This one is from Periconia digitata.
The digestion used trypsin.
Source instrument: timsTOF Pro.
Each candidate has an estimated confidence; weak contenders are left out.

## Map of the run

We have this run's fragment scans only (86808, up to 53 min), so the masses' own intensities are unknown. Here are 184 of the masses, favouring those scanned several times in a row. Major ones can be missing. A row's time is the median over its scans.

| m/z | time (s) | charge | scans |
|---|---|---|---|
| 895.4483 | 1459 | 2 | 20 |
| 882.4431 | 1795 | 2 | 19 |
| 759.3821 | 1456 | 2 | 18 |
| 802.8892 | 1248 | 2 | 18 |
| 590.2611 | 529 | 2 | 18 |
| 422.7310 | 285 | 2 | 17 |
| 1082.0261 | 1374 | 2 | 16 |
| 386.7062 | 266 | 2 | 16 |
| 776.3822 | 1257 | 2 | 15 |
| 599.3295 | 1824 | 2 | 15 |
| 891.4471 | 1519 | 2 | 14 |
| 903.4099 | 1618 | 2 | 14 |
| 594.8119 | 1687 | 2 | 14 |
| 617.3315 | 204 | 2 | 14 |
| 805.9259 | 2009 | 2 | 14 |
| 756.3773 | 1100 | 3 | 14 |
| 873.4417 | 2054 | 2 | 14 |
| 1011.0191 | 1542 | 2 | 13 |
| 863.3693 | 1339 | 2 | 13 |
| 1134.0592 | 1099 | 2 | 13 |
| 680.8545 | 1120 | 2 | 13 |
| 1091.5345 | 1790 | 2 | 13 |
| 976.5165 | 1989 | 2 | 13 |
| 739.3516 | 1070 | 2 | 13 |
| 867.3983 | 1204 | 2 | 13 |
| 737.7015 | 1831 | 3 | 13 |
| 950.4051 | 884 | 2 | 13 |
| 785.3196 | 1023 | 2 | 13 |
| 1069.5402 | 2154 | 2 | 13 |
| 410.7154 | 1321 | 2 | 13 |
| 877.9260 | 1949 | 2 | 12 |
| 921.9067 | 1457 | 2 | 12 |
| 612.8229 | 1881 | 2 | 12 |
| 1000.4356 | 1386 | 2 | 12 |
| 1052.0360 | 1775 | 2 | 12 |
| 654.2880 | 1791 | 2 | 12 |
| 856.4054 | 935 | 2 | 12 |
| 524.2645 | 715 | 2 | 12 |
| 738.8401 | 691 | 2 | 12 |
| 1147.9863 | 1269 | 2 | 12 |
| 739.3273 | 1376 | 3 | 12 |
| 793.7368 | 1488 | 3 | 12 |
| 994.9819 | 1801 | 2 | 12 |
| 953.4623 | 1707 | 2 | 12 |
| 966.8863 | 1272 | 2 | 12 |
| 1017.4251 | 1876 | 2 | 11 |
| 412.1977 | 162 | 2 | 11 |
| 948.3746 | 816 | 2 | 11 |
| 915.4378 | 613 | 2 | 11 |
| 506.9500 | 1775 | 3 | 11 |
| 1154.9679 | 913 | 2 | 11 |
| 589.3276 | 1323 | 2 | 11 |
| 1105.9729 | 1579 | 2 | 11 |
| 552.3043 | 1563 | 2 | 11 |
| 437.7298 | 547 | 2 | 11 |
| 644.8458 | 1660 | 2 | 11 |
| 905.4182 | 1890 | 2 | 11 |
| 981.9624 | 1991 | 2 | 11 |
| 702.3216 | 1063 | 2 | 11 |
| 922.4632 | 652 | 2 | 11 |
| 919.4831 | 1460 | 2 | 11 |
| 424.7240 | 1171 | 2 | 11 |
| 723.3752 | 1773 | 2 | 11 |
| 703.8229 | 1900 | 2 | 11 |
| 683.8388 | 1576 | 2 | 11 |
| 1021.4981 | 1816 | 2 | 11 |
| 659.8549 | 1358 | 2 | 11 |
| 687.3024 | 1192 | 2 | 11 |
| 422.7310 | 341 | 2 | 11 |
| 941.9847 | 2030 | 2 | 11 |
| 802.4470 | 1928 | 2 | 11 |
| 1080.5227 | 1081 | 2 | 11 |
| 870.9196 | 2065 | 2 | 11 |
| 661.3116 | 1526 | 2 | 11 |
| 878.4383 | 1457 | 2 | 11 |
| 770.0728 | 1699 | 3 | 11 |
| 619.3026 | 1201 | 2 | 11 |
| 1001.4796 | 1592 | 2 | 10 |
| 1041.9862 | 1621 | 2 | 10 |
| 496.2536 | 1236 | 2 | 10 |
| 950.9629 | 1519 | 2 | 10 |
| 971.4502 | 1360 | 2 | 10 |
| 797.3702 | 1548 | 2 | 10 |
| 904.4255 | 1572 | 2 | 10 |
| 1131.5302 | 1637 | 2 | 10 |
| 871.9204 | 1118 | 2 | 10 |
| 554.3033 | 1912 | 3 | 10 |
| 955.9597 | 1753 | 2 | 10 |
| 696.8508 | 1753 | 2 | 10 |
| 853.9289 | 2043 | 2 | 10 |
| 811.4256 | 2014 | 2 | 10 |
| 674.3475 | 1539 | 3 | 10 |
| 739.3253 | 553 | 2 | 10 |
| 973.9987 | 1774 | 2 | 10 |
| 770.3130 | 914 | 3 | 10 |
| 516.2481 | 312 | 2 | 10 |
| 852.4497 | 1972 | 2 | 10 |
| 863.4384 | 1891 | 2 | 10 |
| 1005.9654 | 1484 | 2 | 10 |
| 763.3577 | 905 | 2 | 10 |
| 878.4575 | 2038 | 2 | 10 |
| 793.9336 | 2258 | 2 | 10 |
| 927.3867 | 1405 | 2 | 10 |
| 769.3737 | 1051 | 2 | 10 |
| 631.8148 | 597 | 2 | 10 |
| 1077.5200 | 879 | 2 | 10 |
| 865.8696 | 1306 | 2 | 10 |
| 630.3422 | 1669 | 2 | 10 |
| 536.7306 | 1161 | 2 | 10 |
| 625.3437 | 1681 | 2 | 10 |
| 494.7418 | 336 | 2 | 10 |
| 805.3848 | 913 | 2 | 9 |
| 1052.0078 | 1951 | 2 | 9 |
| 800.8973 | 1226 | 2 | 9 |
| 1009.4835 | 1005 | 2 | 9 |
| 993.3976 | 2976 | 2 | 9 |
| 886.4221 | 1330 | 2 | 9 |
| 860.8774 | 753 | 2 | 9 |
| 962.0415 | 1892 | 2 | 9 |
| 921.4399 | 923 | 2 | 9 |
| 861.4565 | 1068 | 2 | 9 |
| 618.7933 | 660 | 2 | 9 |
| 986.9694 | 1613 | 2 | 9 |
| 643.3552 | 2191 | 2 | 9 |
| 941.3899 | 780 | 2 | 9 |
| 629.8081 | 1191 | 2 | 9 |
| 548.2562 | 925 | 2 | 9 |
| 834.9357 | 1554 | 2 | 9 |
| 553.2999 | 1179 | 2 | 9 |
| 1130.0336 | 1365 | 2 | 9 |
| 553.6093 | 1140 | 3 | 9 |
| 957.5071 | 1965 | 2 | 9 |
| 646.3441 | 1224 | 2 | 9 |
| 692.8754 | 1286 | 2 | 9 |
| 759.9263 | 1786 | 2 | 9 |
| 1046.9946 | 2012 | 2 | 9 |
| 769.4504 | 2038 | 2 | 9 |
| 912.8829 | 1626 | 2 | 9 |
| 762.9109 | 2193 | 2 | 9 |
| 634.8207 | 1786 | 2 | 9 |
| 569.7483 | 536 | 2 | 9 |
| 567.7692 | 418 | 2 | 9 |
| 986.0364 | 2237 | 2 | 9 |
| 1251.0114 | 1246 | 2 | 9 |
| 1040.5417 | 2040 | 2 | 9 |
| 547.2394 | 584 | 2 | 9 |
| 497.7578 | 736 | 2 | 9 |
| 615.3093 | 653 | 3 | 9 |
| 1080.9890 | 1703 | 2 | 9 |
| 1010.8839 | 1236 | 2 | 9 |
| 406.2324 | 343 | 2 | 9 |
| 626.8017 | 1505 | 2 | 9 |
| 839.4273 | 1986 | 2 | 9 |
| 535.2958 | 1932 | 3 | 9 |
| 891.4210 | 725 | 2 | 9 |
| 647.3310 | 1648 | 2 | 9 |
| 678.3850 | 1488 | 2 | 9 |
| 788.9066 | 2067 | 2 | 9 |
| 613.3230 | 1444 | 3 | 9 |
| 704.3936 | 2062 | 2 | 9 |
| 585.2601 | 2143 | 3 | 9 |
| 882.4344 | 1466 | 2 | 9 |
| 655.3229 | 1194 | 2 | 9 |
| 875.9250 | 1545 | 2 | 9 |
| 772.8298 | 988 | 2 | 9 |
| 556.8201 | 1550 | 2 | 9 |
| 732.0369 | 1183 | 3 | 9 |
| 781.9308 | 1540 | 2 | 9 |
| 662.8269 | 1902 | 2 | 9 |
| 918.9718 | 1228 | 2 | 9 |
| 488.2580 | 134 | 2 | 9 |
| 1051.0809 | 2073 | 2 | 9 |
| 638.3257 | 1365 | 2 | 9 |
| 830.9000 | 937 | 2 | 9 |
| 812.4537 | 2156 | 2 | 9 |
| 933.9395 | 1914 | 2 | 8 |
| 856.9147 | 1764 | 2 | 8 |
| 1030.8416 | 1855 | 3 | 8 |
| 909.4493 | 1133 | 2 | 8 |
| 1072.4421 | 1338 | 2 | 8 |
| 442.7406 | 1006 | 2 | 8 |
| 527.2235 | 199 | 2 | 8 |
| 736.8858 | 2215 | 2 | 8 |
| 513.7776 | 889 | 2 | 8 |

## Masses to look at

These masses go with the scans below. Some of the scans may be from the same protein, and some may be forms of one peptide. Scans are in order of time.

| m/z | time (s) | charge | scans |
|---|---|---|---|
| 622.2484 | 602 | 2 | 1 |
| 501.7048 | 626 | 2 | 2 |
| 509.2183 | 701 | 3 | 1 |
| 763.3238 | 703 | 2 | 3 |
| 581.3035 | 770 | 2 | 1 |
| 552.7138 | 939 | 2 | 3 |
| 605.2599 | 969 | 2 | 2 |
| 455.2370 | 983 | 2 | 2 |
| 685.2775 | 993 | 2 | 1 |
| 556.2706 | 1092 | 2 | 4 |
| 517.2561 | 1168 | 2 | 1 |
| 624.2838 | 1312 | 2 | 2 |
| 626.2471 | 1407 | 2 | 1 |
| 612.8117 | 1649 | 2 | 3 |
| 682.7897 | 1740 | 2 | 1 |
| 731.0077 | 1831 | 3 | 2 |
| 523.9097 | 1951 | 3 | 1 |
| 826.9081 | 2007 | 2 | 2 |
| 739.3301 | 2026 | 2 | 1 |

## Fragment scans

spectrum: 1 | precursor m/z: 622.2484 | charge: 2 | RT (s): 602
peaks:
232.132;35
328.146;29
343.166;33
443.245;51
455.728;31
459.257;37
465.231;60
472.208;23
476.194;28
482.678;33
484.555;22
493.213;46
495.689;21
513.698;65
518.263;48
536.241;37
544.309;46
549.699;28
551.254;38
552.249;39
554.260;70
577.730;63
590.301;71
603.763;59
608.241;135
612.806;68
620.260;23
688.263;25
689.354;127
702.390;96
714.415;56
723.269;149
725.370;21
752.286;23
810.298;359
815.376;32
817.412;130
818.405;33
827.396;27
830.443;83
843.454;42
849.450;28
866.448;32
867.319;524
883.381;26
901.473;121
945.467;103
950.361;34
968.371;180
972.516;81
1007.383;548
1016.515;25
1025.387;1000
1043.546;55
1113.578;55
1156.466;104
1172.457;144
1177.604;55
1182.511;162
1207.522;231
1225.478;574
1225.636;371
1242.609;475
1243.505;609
Sequences that fit: {"AFGTGSDDASC(cam)R": "99%"}
Source protein: Uncharacterized protein (PDIGIT_LOCUS14383, A0A9W4US69)
Assignments: y4 at 493.213 | y11-H2O(2+) at 577.730 | y5 at 608.241 | y6 at 723.269 | y7 at 810.298 | y8 at 867.319 | y9-H2O at 950.361 | y9 at 968.371 | y10-H2O at 1007.383 | y10 at 1025.387 | y11 at 1172.457

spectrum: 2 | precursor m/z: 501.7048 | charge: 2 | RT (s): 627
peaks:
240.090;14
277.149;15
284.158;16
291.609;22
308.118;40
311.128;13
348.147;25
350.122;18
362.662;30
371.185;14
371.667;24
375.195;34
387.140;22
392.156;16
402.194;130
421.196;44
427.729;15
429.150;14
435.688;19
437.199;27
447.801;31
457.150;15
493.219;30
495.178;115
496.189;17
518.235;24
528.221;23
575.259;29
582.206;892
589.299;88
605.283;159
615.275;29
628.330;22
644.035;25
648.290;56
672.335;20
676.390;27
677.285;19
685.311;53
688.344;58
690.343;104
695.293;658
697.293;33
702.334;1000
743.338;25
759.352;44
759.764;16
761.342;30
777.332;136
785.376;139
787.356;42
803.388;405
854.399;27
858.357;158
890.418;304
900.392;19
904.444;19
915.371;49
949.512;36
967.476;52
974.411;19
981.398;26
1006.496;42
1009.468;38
Sequences that fit: {"SGYLSC(cam)C(cam)R": "99%"}
Source protein: Uncharacterized protein (PDIGIT_LOCUS14383, A0A9W4US69)
Assignments: y4(2+) at 291.609 | b3 at 308.118 | y5(2+) at 348.147 | y3 at 495.178 | y4 at 582.206 | y5-H2O at 677.285 | y5 at 695.293 | y6 at 858.357 | y7 at 915.371

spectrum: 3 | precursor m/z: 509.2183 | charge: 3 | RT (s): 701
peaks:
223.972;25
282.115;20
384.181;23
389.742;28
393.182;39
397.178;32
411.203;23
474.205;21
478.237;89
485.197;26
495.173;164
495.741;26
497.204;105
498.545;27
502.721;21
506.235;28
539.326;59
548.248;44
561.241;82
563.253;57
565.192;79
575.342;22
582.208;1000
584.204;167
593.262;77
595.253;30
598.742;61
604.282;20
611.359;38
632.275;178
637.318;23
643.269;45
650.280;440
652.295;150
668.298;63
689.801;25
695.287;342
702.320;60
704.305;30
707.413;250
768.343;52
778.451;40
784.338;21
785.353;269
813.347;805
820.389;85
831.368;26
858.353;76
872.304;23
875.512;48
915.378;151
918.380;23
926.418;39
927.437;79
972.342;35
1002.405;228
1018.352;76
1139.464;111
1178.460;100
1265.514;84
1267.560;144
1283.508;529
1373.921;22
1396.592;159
Relative to scan 2, the neutral mass is about 523.24 Da heavier. Shared peaks include that scan's y3, y4, y5, y6 and y7. Moved by the same mass: that scan's b3 to 831.368 (b8 here).
Sequences that fit: {"ELSGHSGYLSC(cam)C(cam)R": "99%"}
Source protein: Uncharacterized protein (PDIGIT_LOCUS14383, A0A9W4US69)
Assignments: internal SGH at 282.115 | y3 at 495.173 | b5-H2O at 506.235 | y9-H2O(2+) at 561.241 | y4-NH3 at 565.192 | y4 at 582.208 | b6-H2O at 593.262 | y10(2+) at 598.742 | b7-H2O at 650.280 | b7 at 668.298 | y12-H2O(2+) at 689.801 | y5 at 695.287 | b8-H2O at 813.347 | b8 at 831.368 | y6 at 858.353 | y7 at 915.378 | b9-H2O at 926.418 | y8 at 1002.405 | y9 at 1139.464 | y10-H2O at 1178.460 | y11-H2O at 1265.514 | y11 at 1283.508 | y12 at 1396.592
Probably mixed in: HSTAPSAPAPAPAPVR (3+, m/z 509.60): b4 at 397.178 | y5 at 539.326 | b7 at 652.295 | y7 at 707.413 | y8 at 778.451 | b9 at 820.389

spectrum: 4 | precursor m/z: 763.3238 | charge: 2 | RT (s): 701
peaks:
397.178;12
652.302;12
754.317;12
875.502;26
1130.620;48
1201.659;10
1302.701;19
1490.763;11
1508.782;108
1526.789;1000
Sequences that fit: {"ELSGHSGYLSC(cam)C(cam)R": "60%", "something unlisted": "40%"}
Source protein: Uncharacterized protein (PDIGIT_LOCUS14383, A0A9W4US69), if the peptide is right
Assignments: prec-H2O(2+) at 754.317

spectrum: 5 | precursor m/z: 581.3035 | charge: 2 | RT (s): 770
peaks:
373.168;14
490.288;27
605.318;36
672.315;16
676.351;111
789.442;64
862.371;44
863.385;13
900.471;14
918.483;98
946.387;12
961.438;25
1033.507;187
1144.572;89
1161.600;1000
Sequences that fit: {"KDELADTTLR": "99%"}
Source protein: Uncharacterized protein (PDIGIT_LOCUS14383, A0A9W4US69)
Assignments: b3 at 373.168 | y4 at 490.288 | y5 at 605.318 | b6 at 672.315 | y6 at 676.351 | y7 at 789.442 | y8-H2O at 900.471 | y8 at 918.483 | y9 at 1033.507 | prec at 1161.600

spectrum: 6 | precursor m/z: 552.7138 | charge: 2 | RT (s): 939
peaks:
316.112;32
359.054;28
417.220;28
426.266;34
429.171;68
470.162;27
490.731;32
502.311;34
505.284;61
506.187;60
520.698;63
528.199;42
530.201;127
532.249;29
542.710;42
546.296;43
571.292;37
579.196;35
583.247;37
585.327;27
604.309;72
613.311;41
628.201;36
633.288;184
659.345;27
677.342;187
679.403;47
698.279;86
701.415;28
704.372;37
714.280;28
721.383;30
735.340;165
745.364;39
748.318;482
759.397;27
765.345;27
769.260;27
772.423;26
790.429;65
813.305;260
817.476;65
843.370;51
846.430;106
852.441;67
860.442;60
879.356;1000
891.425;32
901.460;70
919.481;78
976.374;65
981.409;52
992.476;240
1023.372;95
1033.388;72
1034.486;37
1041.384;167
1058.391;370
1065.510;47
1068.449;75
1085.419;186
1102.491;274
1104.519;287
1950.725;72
Sequences that fit: {"AGYDDFEC(cam)K": "90%"}
Source protein: Uncharacterized protein (PDIGIT_LOCUS14383, A0A9W4US69)
Assignments: y4 at 583.247 | y5 at 698.279 | y6 at 813.305 | y7 at 976.374 | y8 at 1033.388

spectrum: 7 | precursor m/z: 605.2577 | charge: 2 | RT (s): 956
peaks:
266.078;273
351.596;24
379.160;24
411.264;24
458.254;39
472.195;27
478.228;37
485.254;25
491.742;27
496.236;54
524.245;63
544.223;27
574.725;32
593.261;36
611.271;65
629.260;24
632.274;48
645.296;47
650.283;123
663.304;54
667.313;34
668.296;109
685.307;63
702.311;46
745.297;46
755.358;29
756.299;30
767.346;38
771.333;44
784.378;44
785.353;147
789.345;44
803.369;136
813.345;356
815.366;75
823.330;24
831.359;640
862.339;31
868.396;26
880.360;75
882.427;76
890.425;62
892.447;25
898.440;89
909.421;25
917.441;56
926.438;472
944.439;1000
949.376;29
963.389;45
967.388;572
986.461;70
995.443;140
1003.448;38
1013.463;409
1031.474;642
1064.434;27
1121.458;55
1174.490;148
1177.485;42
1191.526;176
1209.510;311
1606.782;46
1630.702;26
Relative to scan 3, the neutral mass is about 316.13 Da lighter. Recurring here: that scan's b7 and b8. Moved by the same mass: that scan's y4 to 266.078 (y2 here), y5 to 379.160 (y3 here), y9 to 823.330 (y7 here), y11 to 967.388 (y9 here).
Sequences that fit: {"ELSGHSGYLSC(cam)": "99%"}
Source protein: Uncharacterized protein (PDIGIT_LOCUS14383, A0A9W4US69)
Assignments: y2 at 266.078 | y3 at 379.160 | b5 at 524.245 | b6-H2O at 593.261 | b6 at 611.271 | b7-H2O at 650.283 | b7 at 668.296 | a8 at 803.369 | b8-H2O at 813.345 | y7 at 823.330 | b8 at 831.359 | y8-H2O at 862.339 | y8 at 880.360 | b9-H2O at 926.438 | b9 at 944.439 | y9-H2O at 949.376 | y9 at 967.388 | b10-H2O at 1013.463 | b10 at 1031.474 | prec at 1209.510

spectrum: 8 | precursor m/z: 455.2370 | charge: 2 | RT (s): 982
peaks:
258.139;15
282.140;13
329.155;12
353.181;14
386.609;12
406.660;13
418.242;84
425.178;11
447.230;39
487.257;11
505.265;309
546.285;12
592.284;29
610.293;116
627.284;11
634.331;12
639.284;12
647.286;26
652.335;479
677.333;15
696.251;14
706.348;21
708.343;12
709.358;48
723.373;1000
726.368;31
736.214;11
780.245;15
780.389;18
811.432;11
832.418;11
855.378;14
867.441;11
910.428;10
Sequences that fit: {"SVAFSVSGR": "99%"}
Source protein: Uncharacterized protein (PDIGIT_LOCUS14383, A0A9W4US69)
Assignments: y7-H2O(2+) at 353.181 | y4 at 418.242 | y5-H2O at 487.257 | y5 at 505.265 | y6-H2O at 634.331 | y6 at 652.335 | y7-NH3 at 706.348 | y7 at 723.373

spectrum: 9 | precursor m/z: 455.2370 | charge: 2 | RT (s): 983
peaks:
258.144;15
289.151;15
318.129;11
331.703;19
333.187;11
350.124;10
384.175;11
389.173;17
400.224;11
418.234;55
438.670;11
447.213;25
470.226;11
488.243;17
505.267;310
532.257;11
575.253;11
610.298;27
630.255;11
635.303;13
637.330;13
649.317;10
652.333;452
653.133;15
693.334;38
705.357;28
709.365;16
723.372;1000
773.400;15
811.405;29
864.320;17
The same precursor as scan 8 and at about the same time. The peaks in common include scan 8's y4, y5, y6 and y7.
Sequences that fit: {"SVAFSVSGR": "99%"}
Source protein: Uncharacterized protein (PDIGIT_LOCUS14383, A0A9W4US69)
Assignments: b3 at 258.144 | y4-H2O at 400.224 | y4 at 418.234 | y5-NH3 at 488.243 | y5 at 505.267 | y6-NH3 at 635.303 | y6 at 652.333 | y7-H2O at 705.357 | y7 at 723.372

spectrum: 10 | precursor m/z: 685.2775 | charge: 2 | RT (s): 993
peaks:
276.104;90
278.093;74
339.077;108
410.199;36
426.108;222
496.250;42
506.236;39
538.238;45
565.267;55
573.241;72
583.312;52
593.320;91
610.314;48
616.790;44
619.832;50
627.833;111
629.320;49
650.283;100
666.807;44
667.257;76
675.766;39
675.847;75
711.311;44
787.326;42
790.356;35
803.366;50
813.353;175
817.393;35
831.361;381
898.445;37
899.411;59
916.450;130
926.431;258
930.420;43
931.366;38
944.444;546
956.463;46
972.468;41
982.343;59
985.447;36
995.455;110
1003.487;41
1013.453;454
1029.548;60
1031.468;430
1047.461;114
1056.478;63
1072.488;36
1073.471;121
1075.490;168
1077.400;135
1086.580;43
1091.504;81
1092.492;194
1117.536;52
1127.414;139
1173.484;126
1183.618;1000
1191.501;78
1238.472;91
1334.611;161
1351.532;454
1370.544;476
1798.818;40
Relative to scan 3, this peptide measures about 156.09 Da lighter. Recurring here: scan 3's b8. Shifted by that mass: scan 3's y3 to 339.077 (y2 here), y4 to 426.108 (y3 here), y11 to 1127.414 (y10 here).
Sequences that fit: {"ELSGHSGYLSC(cam)C(cam)": "90%"}
Source protein: Uncharacterized protein (PDIGIT_LOCUS14383, A0A9W4US69)
Assignments: y2 at 339.077 | y3 at 426.108 | b5-H2O at 506.236 | b7-H2O at 650.283 | a8 at 803.366 | b8-H2O at 813.353 | b8 at 831.361 | a9 at 916.450 | b9-H2O at 926.431 | b9 at 944.444 | b10-H2O at 1013.453 | b10 at 1031.468 | y10 at 1127.414 | b11-H2O at 1173.484 | b11 at 1191.501

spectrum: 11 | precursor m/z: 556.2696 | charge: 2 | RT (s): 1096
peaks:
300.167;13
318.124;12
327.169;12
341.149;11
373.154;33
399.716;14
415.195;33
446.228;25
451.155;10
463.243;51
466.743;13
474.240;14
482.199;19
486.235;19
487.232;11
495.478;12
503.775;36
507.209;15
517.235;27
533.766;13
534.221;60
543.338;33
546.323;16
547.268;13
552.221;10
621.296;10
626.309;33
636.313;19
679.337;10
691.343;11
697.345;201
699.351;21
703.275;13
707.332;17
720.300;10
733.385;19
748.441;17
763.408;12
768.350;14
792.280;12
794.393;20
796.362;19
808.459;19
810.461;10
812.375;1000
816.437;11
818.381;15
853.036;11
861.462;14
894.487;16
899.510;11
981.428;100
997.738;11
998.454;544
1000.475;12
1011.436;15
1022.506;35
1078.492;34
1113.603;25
Sequences that fit: {"IWDAYTTNK": "99%"}
Source protein: Uncharacterized protein (PDIGIT_LOCUS14383, A0A9W4US69)
Assignments: b2 at 300.167 | b3 at 415.195 | y4-NH3 at 446.228 | y4 at 463.243 | b4 at 486.235 | prec-H2O(2+) at 547.268 | y5 at 626.309 | y6-H2O at 679.337 | y6 at 697.345 | y7 at 812.375 | y8-NH3 at 981.428 | y8 at 998.454

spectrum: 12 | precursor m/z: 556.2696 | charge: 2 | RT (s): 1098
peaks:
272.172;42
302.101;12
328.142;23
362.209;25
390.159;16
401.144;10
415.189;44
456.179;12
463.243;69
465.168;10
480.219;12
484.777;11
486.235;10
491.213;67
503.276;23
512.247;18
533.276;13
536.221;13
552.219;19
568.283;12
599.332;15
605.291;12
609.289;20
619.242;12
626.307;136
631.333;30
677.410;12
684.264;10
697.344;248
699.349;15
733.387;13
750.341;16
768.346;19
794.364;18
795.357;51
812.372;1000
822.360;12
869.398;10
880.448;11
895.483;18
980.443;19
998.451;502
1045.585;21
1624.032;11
Same precursor as scan 11 and at about the same time. The peaks in common include that scan's b3, b4, y4, y5, y6, y7 and y8.
Sequences that fit: {"IWDAYTTNK": "99%"}
Source protein: Uncharacterized protein (PDIGIT_LOCUS14383, A0A9W4US69)
Assignments: a2 at 272.172 | y3 at 362.209 | b3 at 415.189 | y4 at 463.243 | b4 at 486.235 | y8-NH3(2+) at 491.213 | y5-NH3 at 609.289 | y5 at 626.307 | y6 at 697.344 | b6 at 750.341 | y7-H2O at 794.364 | y7-NH3 at 795.357 | y7 at 812.372 | y8-H2O at 980.443 | y8 at 998.451

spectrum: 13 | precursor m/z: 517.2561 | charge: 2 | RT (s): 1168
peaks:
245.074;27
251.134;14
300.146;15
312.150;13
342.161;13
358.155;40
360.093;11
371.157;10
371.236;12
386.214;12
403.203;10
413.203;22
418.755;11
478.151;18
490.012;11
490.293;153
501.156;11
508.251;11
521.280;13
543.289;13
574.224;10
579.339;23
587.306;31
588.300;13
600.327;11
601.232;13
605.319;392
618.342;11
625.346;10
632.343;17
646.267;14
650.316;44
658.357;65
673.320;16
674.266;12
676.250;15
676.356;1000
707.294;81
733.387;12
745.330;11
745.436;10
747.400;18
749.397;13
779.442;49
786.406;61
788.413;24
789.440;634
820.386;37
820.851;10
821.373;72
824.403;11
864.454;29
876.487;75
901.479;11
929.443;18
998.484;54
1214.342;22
Against scan 5, this peptide measures about 128.09 Da lighter. Shared peaks include that scan's y4, y5, y6 and y7. Shifted by that mass: that scan's b3 to 245.074 (b2 here).
Sequences that fit: {"DELADTTLR": "99%"}
Source protein: Uncharacterized protein (PDIGIT_LOCUS14383, A0A9W4US69)
Assignments: b2 at 245.074 | b3 at 358.155 | y3-H2O at 371.236 | y7-H2O(2+) at 386.214 | y4 at 490.293 | prec-H2O(2+) at 508.251 | y5-H2O at 587.306 | y5 at 605.319 | y6 at 676.356 | y7 at 789.440

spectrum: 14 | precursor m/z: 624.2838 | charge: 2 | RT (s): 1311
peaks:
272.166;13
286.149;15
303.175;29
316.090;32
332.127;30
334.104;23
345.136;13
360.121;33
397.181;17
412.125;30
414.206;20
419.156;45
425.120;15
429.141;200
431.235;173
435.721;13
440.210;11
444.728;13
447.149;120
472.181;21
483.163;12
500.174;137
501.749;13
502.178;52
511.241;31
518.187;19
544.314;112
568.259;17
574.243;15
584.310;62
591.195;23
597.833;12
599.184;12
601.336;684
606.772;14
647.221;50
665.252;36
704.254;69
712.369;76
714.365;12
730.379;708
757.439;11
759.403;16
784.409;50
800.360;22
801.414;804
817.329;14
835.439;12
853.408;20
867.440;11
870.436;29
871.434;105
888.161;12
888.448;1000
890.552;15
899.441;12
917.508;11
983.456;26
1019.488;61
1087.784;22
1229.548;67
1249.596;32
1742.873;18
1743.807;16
Sequences that fit: {"(ac)-ADMSAEGIQQR": "99%"}
Source protein: Uncharacterized protein (PDIGIT_LOCUS14383, A0A9W4US69)
Assignments: y2-NH3 at 286.149 | y2 at 303.175 | a3 at 332.127 | internal DMS at 334.104 | internal SAEG at 345.136 | b3 at 360.121 | y3-NH3 at 414.206 | a4 at 419.156 | b4-H2O at 429.141 | y3 at 431.235 | y8-H2O(2+) at 435.721 | y8(2+) at 444.728 | b4 at 447.149 | b5-H2O at 500.174 | b5 at 518.187 | y4 at 544.314 | y5-NH3 at 584.310 | y5 at 601.336 | b6 at 647.221 | b7 at 704.254 | y6-H2O at 712.369 | y6 at 730.379 | y7 at 801.414 | b8 at 817.329 | y8-H2O at 870.436 | y8 at 888.448 | y9 at 1019.488

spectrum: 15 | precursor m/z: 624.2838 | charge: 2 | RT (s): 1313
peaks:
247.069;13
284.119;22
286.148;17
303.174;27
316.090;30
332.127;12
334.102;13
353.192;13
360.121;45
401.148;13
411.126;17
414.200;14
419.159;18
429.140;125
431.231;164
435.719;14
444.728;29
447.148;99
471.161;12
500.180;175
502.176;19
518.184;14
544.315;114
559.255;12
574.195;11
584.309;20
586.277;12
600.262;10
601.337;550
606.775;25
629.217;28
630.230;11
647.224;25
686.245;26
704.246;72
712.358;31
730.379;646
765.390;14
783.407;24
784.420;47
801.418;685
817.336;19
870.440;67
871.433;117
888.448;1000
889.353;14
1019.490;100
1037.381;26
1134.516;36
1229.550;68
Same precursor as scan 14 and at about the same time. Shared peaks include scan 14's y3, y4, y5, y6, y7, y8, y8(2+) and y9.
Sequences that fit: {"(ac)-ADMSAEGIQQR": "99%"}
Source protein: Uncharacterized protein (PDIGIT_LOCUS14383, A0A9W4US69)
Assignments: y2-NH3 at 286.148 | y2 at 303.174 | a3 at 332.127 | internal DMS at 334.102 | b3 at 360.121 | y3-NH3 at 414.200 | a4 at 419.159 | b4-H2O at 429.140 | y3 at 431.231 | y8-H2O(2+) at 435.719 | y8(2+) at 444.728 | b4 at 447.148 | b5-H2O at 500.180 | b5 at 518.184 | y4 at 544.315 | y10-NH3(2+) at 559.255 | y5-NH3 at 584.309 | y5 at 601.337 | b6-H2O at 629.217 | b6 at 647.224 | b7-H2O at 686.245 | b7 at 704.246 | y6-H2O at 712.358 | y6 at 730.379 | y7-H2O at 783.407 | y7 at 801.418 | b8 at 817.336 | y8-H2O at 870.440 | y8-NH3 at 871.433 | y8 at 888.448 | y9 at 1019.490 | y10 at 1134.516

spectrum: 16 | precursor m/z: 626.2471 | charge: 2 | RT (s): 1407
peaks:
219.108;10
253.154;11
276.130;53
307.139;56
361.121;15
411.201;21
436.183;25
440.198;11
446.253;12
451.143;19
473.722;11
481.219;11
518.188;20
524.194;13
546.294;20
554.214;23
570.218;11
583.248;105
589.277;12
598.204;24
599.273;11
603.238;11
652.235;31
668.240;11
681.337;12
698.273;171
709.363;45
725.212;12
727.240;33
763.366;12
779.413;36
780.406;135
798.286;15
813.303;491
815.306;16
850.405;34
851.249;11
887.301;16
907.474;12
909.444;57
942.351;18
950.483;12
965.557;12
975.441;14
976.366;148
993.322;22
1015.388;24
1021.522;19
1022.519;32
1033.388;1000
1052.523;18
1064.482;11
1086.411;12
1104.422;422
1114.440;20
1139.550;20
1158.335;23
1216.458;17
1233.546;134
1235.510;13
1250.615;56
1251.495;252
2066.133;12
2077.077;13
Against scan 6, the neutral mass is about 147.07 Da heavier. Recurring here: scan 6's y4, y5, y6, y7 and y8.
Sequences that fit: {"FAGYDDFEC(cam)K": "99%"}
Source protein: Uncharacterized protein (PDIGIT_LOCUS14383, A0A9W4US69)
Assignments: b2 at 219.108 | b3 at 276.130 | y2 at 307.139 | y3 at 436.183 | internal GYDD at 451.143 | b5 at 554.214 | y4 at 583.248 | y5 at 698.273 | b7-H2O at 798.286 | y6 at 813.303 | y7 at 976.366 | y8-H2O at 1015.388 | y8 at 1033.388 | y9-H2O at 1086.411 | y9 at 1104.422 | prec at 1251.495

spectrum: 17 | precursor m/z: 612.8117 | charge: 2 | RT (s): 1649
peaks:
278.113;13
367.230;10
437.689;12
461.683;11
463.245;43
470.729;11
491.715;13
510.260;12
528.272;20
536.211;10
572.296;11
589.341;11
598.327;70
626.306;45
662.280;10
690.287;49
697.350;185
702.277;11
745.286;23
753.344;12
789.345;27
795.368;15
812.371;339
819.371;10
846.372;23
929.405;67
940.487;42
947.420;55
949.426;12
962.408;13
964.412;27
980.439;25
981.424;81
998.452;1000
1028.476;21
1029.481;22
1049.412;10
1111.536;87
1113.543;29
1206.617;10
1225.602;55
Against scan 11, the neutral mass is about 113.08 Da heavier. The peaks in common include scan 11's y4, y5, y6, y7 and y8. Moved by the same mass: scan 11's b3 to 528.272 (b4 here).
Sequences that fit: {"IIWDAYTTNK": "99%"}
Source protein: Uncharacterized protein (PDIGIT_LOCUS14383, A0A9W4US69)
Assignments: y4 at 463.245 | b4-H2O at 510.260 | b4 at 528.272 | internal WDAY at 536.211 | y5 at 626.306 | y6 at 697.350 | y7 at 812.371 | y8-H2O at 980.439 | y8-NH3 at 981.424 | y8 at 998.452 | y9 at 1111.536

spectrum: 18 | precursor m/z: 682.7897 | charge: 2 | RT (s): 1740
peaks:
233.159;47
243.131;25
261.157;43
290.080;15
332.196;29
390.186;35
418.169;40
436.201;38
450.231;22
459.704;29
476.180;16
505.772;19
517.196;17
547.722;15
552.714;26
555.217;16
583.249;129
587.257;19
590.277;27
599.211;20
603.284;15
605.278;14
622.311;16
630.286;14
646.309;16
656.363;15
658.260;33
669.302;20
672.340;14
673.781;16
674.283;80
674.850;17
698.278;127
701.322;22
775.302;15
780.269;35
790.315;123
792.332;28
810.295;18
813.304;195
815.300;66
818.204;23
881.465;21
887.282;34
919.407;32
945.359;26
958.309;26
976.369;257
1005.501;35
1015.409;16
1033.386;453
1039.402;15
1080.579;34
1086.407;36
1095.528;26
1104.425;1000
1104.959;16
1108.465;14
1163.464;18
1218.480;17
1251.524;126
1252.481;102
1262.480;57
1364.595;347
Relative to scan 16, this peptide measures about 113.09 Da heavier. Shared peaks include scan 16's y4, y5, y6, y7, y8 and y9. Shifted by that mass: scan 16's b2 to 332.196 (b3 here).
Sequences that fit: {"LFAGYDDFEC(cam)K": "99%"}
Source protein: Uncharacterized protein (PDIGIT_LOCUS14383, A0A9W4US69)
Assignments: a2 at 233.159 | b2 at 261.157 | internal EC(cam) at 290.080 | b3 at 332.196 | y3-H2O at 418.169 | y8(2+) at 517.196 | y9(2+) at 552.714 | y4 at 583.249 | prec-H2O(2+) at 673.781 | prec-NH3(2+) at 674.283 | y5 at 698.278 | y6 at 813.304 | y7 at 976.369 | y8 at 1033.386 | y9-H2O at 1086.407 | y9 at 1104.425 | b10 at 1218.480

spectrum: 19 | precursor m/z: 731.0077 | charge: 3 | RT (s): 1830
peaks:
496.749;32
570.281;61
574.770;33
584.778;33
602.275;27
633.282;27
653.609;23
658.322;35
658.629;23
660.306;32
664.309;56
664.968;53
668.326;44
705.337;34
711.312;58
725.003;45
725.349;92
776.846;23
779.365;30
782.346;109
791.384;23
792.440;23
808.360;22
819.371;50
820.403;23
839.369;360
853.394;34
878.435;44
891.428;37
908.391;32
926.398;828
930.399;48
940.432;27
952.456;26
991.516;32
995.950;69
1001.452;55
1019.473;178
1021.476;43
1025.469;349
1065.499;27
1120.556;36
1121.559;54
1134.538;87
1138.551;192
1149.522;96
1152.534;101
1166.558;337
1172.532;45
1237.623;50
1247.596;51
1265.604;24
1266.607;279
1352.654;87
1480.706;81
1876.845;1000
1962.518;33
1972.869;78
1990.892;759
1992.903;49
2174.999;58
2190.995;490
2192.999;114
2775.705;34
Sequences that fit: {"SINPLDHNQFVSGAC(cam)DAFAK": "90%"}
Source protein: Uncharacterized protein (PDIGIT_LOCUS14383, A0A9W4US69)
Assignments: b10-H2O(2+) at 574.770 | b12-NH3(2+) at 668.326 | b13(2+) at 705.337 | y6 at 711.312 | prec-H2O(3+) at 725.003 | y7 at 782.346 | y8 at 839.369 | b8 at 891.428 | y9-H2O at 908.391 | y9 at 926.398 | y17-NH3(2+) at 930.399 | y18(2+) at 995.950 | b9 at 1019.473 | y10 at 1025.469 | a10 at 1138.551 | b10-NH3 at 1149.522 | b10 at 1166.558 | y11 at 1172.532 | a11 at 1237.623 | b11-H2O at 1247.596 | b11 at 1265.604 | b12 at 1352.654 | b14 at 1480.706 | y17 at 1876.845 | y18-H2O at 1972.869 | y18 at 1990.892 | prec at 2190.995

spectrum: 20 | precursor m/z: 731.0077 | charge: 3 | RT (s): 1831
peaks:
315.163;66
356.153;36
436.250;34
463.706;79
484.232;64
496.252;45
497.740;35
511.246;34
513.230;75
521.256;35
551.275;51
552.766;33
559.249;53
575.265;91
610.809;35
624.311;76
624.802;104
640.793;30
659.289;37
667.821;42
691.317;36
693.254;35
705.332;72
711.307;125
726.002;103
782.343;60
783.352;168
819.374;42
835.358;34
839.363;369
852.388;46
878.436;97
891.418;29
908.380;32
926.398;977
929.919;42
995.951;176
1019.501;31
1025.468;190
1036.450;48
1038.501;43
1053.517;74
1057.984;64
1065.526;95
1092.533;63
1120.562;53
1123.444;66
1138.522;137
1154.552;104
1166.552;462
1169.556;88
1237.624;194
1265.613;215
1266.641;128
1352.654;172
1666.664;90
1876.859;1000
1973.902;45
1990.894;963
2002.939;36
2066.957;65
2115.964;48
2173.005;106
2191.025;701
Same precursor as scan 19 and at about the same time. The peaks in common include scan 19's y6, y7, y8, y9, y10, y17, y18 and y18(2+).
Sequences that fit: {"SINPLDHNQFVSGAC(cam)DAFAK": "99%"}
Source protein: Uncharacterized protein (PDIGIT_LOCUS14383, A0A9W4US69)
Assignments: b3 at 315.163 | y6(2+) at 356.153 | y4 at 436.250 | y9(2+) at 463.706 | y10(2+) at 513.230 | y5 at 551.275 | b10-NH3(2+) at 575.265 | b11-H2O(2+) at 624.311 | b11-NH3(2+) at 624.802 | b12-H2O(2+) at 667.821 | b13(2+) at 705.332 | y6 at 711.307 | y7 at 782.343 | y8 at 839.363 | b8 at 891.418 | y9-H2O at 908.380 | y9 at 926.398 | y17-H2O(2+) at 929.919 | y18(2+) at 995.951 | b9 at 1019.501 | y10 at 1025.468 | b10 at 1166.552 | a11 at 1237.624 | b11 at 1265.613 | b12 at 1352.654 | y17 at 1876.859 | b18 at 1973.902 | y18 at 1990.894

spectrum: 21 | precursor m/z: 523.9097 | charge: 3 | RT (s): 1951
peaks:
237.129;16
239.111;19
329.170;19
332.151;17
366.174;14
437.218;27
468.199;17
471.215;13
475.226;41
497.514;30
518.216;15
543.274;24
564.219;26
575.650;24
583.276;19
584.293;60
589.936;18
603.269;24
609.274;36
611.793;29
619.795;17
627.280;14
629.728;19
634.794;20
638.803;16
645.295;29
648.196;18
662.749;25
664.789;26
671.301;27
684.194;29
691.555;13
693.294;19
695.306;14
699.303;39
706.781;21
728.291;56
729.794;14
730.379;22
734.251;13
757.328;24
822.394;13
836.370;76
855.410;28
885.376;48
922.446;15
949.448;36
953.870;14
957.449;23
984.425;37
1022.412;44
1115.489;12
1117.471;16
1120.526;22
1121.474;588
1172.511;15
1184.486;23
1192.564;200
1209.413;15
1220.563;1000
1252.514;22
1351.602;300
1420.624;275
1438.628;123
Sequences that fit: {"VHEFADHLGDVMSL": "98%"}
Source protein: Uncharacterized protein (PDIGIT_LOCUS14383, A0A9W4US69)
Assignments: b2 at 237.129 | b3 at 366.174 | b8(2+) at 475.226 | y6-H2O at 603.269 | b6 at 699.303 | b7 at 836.370 | b8 at 949.448 | b10 at 1121.474 | a11 at 1192.564 | b11 at 1220.563 | b12 at 1351.602 | b13-H2O at 1420.624 | b13 at 1438.628

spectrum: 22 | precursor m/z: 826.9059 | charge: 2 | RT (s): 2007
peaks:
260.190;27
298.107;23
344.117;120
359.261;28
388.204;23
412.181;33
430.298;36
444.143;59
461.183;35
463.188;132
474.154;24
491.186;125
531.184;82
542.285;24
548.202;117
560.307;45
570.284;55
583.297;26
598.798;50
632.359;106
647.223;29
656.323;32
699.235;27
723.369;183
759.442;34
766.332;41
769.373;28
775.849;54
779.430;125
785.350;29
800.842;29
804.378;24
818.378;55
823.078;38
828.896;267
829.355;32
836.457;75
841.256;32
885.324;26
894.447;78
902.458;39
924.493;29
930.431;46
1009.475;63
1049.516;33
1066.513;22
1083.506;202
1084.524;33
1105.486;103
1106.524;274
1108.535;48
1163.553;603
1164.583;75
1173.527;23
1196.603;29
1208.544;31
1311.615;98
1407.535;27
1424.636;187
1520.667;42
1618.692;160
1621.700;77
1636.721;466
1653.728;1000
Sequences that fit: {"GGLDNIC(cam)SIYNLSAR": "65%", "something unlisted": "35%"}
Source protein: Uncharacterized protein (PDIGIT_LOCUS14383, A0A9W4US69), if the peptide is right
Assignments: a6 at 542.285 | y5 at 560.307 | b6 at 570.284 | y10(2+) at 598.798 | y6 at 723.369 | prec-NH3(2+) at 818.378 | y7 at 836.457 | b9 at 930.431 | y9-NH3 at 1066.513 | y9 at 1083.506 | y10 at 1196.603

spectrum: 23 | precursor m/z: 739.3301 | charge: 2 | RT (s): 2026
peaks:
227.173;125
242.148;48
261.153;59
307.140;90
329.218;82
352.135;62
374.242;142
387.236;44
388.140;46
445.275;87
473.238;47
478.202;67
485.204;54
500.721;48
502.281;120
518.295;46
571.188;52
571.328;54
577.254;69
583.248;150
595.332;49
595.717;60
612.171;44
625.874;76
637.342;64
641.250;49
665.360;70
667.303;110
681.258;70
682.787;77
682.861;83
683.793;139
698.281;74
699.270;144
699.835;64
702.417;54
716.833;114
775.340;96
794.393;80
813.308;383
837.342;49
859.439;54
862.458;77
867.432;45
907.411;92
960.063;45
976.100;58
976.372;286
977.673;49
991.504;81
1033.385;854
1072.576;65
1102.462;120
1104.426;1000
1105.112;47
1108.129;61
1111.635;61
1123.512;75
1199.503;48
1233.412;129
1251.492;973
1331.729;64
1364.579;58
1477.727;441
Compared with scan 18, this peptide measures about 113.08 Da heavier. Shared peaks include that scan's y4, y5, y6, y7, y8 and y9. Moved by the same mass: scan 18's b2 to 374.242 (b3 here), b3 to 445.275 (b4 here).
Sequences that fit: {"LLFAGYDDFEC(cam)K": "99%"}
Source protein: Uncharacterized protein (PDIGIT_LOCUS14383, A0A9W4US69)
Assignments: b2 at 227.173 | y2 at 307.140 | b3 at 374.242 | b4 at 445.275 | y4 at 583.248 | b6 at 665.360 | y5-NH3 at 681.258 | y11(2+) at 682.787 | y5 at 698.281 | y6 at 813.308 | y7 at 976.372 | y8 at 1033.385 | y9 at 1104.426 | y10 at 1251.492 | y11 at 1364.579

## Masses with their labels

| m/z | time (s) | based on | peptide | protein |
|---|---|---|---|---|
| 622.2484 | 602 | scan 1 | AFGTGSDDASC(cam)R | Uncharacterized protein (A0A9W4US69) |
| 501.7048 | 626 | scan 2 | SGYLSC(cam)C(cam)R | Uncharacterized protein (A0A9W4US69) |
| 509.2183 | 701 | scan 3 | ELSGHSGYLSC(cam)C(cam)R | Uncharacterized protein (A0A9W4US69) |
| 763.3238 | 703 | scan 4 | ELSGHSGYLSC(cam)C(cam)R (uncertain) | Uncharacterized protein (A0A9W4US69), if the peptide is right |
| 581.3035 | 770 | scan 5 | KDELADTTLR | Uncharacterized protein (A0A9W4US69) |
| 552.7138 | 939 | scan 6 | AGYDDFEC(cam)K | Uncharacterized protein (A0A9W4US69) |
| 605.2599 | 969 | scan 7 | ELSGHSGYLSC(cam) | Uncharacterized protein (A0A9W4US69) |
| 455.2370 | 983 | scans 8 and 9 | SVAFSVSGR | Uncharacterized protein (A0A9W4US69) |
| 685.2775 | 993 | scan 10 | ELSGHSGYLSC(cam)C(cam) | Uncharacterized protein (A0A9W4US69) |
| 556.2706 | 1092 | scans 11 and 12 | IWDAYTTNK | Uncharacterized protein (A0A9W4US69) |
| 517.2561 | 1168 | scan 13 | DELADTTLR | Uncharacterized protein (A0A9W4US69) |
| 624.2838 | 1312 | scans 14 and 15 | (ac)-ADMSAEGIQQR | Uncharacterized protein (A0A9W4US69) |
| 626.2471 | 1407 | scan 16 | FAGYDDFEC(cam)K | Uncharacterized protein (A0A9W4US69) |
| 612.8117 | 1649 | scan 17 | IIWDAYTTNK | Uncharacterized protein (A0A9W4US69) |
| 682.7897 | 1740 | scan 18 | LFAGYDDFEC(cam)K | Uncharacterized protein (A0A9W4US69) |
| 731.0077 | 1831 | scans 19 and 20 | SINPLDHNQFVSGAC(cam)DAFAK | Uncharacterized protein (A0A9W4US69) |
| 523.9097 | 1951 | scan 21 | VHEFADHLGDVMSL | Uncharacterized protein (A0A9W4US69) |
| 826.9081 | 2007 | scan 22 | GGLDNIC(cam)SIYNLSAR (uncertain) | Uncharacterized protein (A0A9W4US69), if the peptide is right |
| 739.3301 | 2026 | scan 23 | LLFAGYDDFEC(cam)K | Uncharacterized protein (A0A9W4US69) |

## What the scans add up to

- Scans 1, 2, 3, 5, 6, 7, 8, 9, 10, 11, 12, 13, 14, 15, 16, 17, 18, 19, 20, 21 and 23: 17 peptides of Uncharacterized protein (PDIGIT_LOCUS14383, A0A9W4US69). These scans cover residues 2-12, 31-40, 90-99, 148-160, 187-220, 251-262 and 286-306 of its 351 residues. Scans 4 and 22 may belong here too.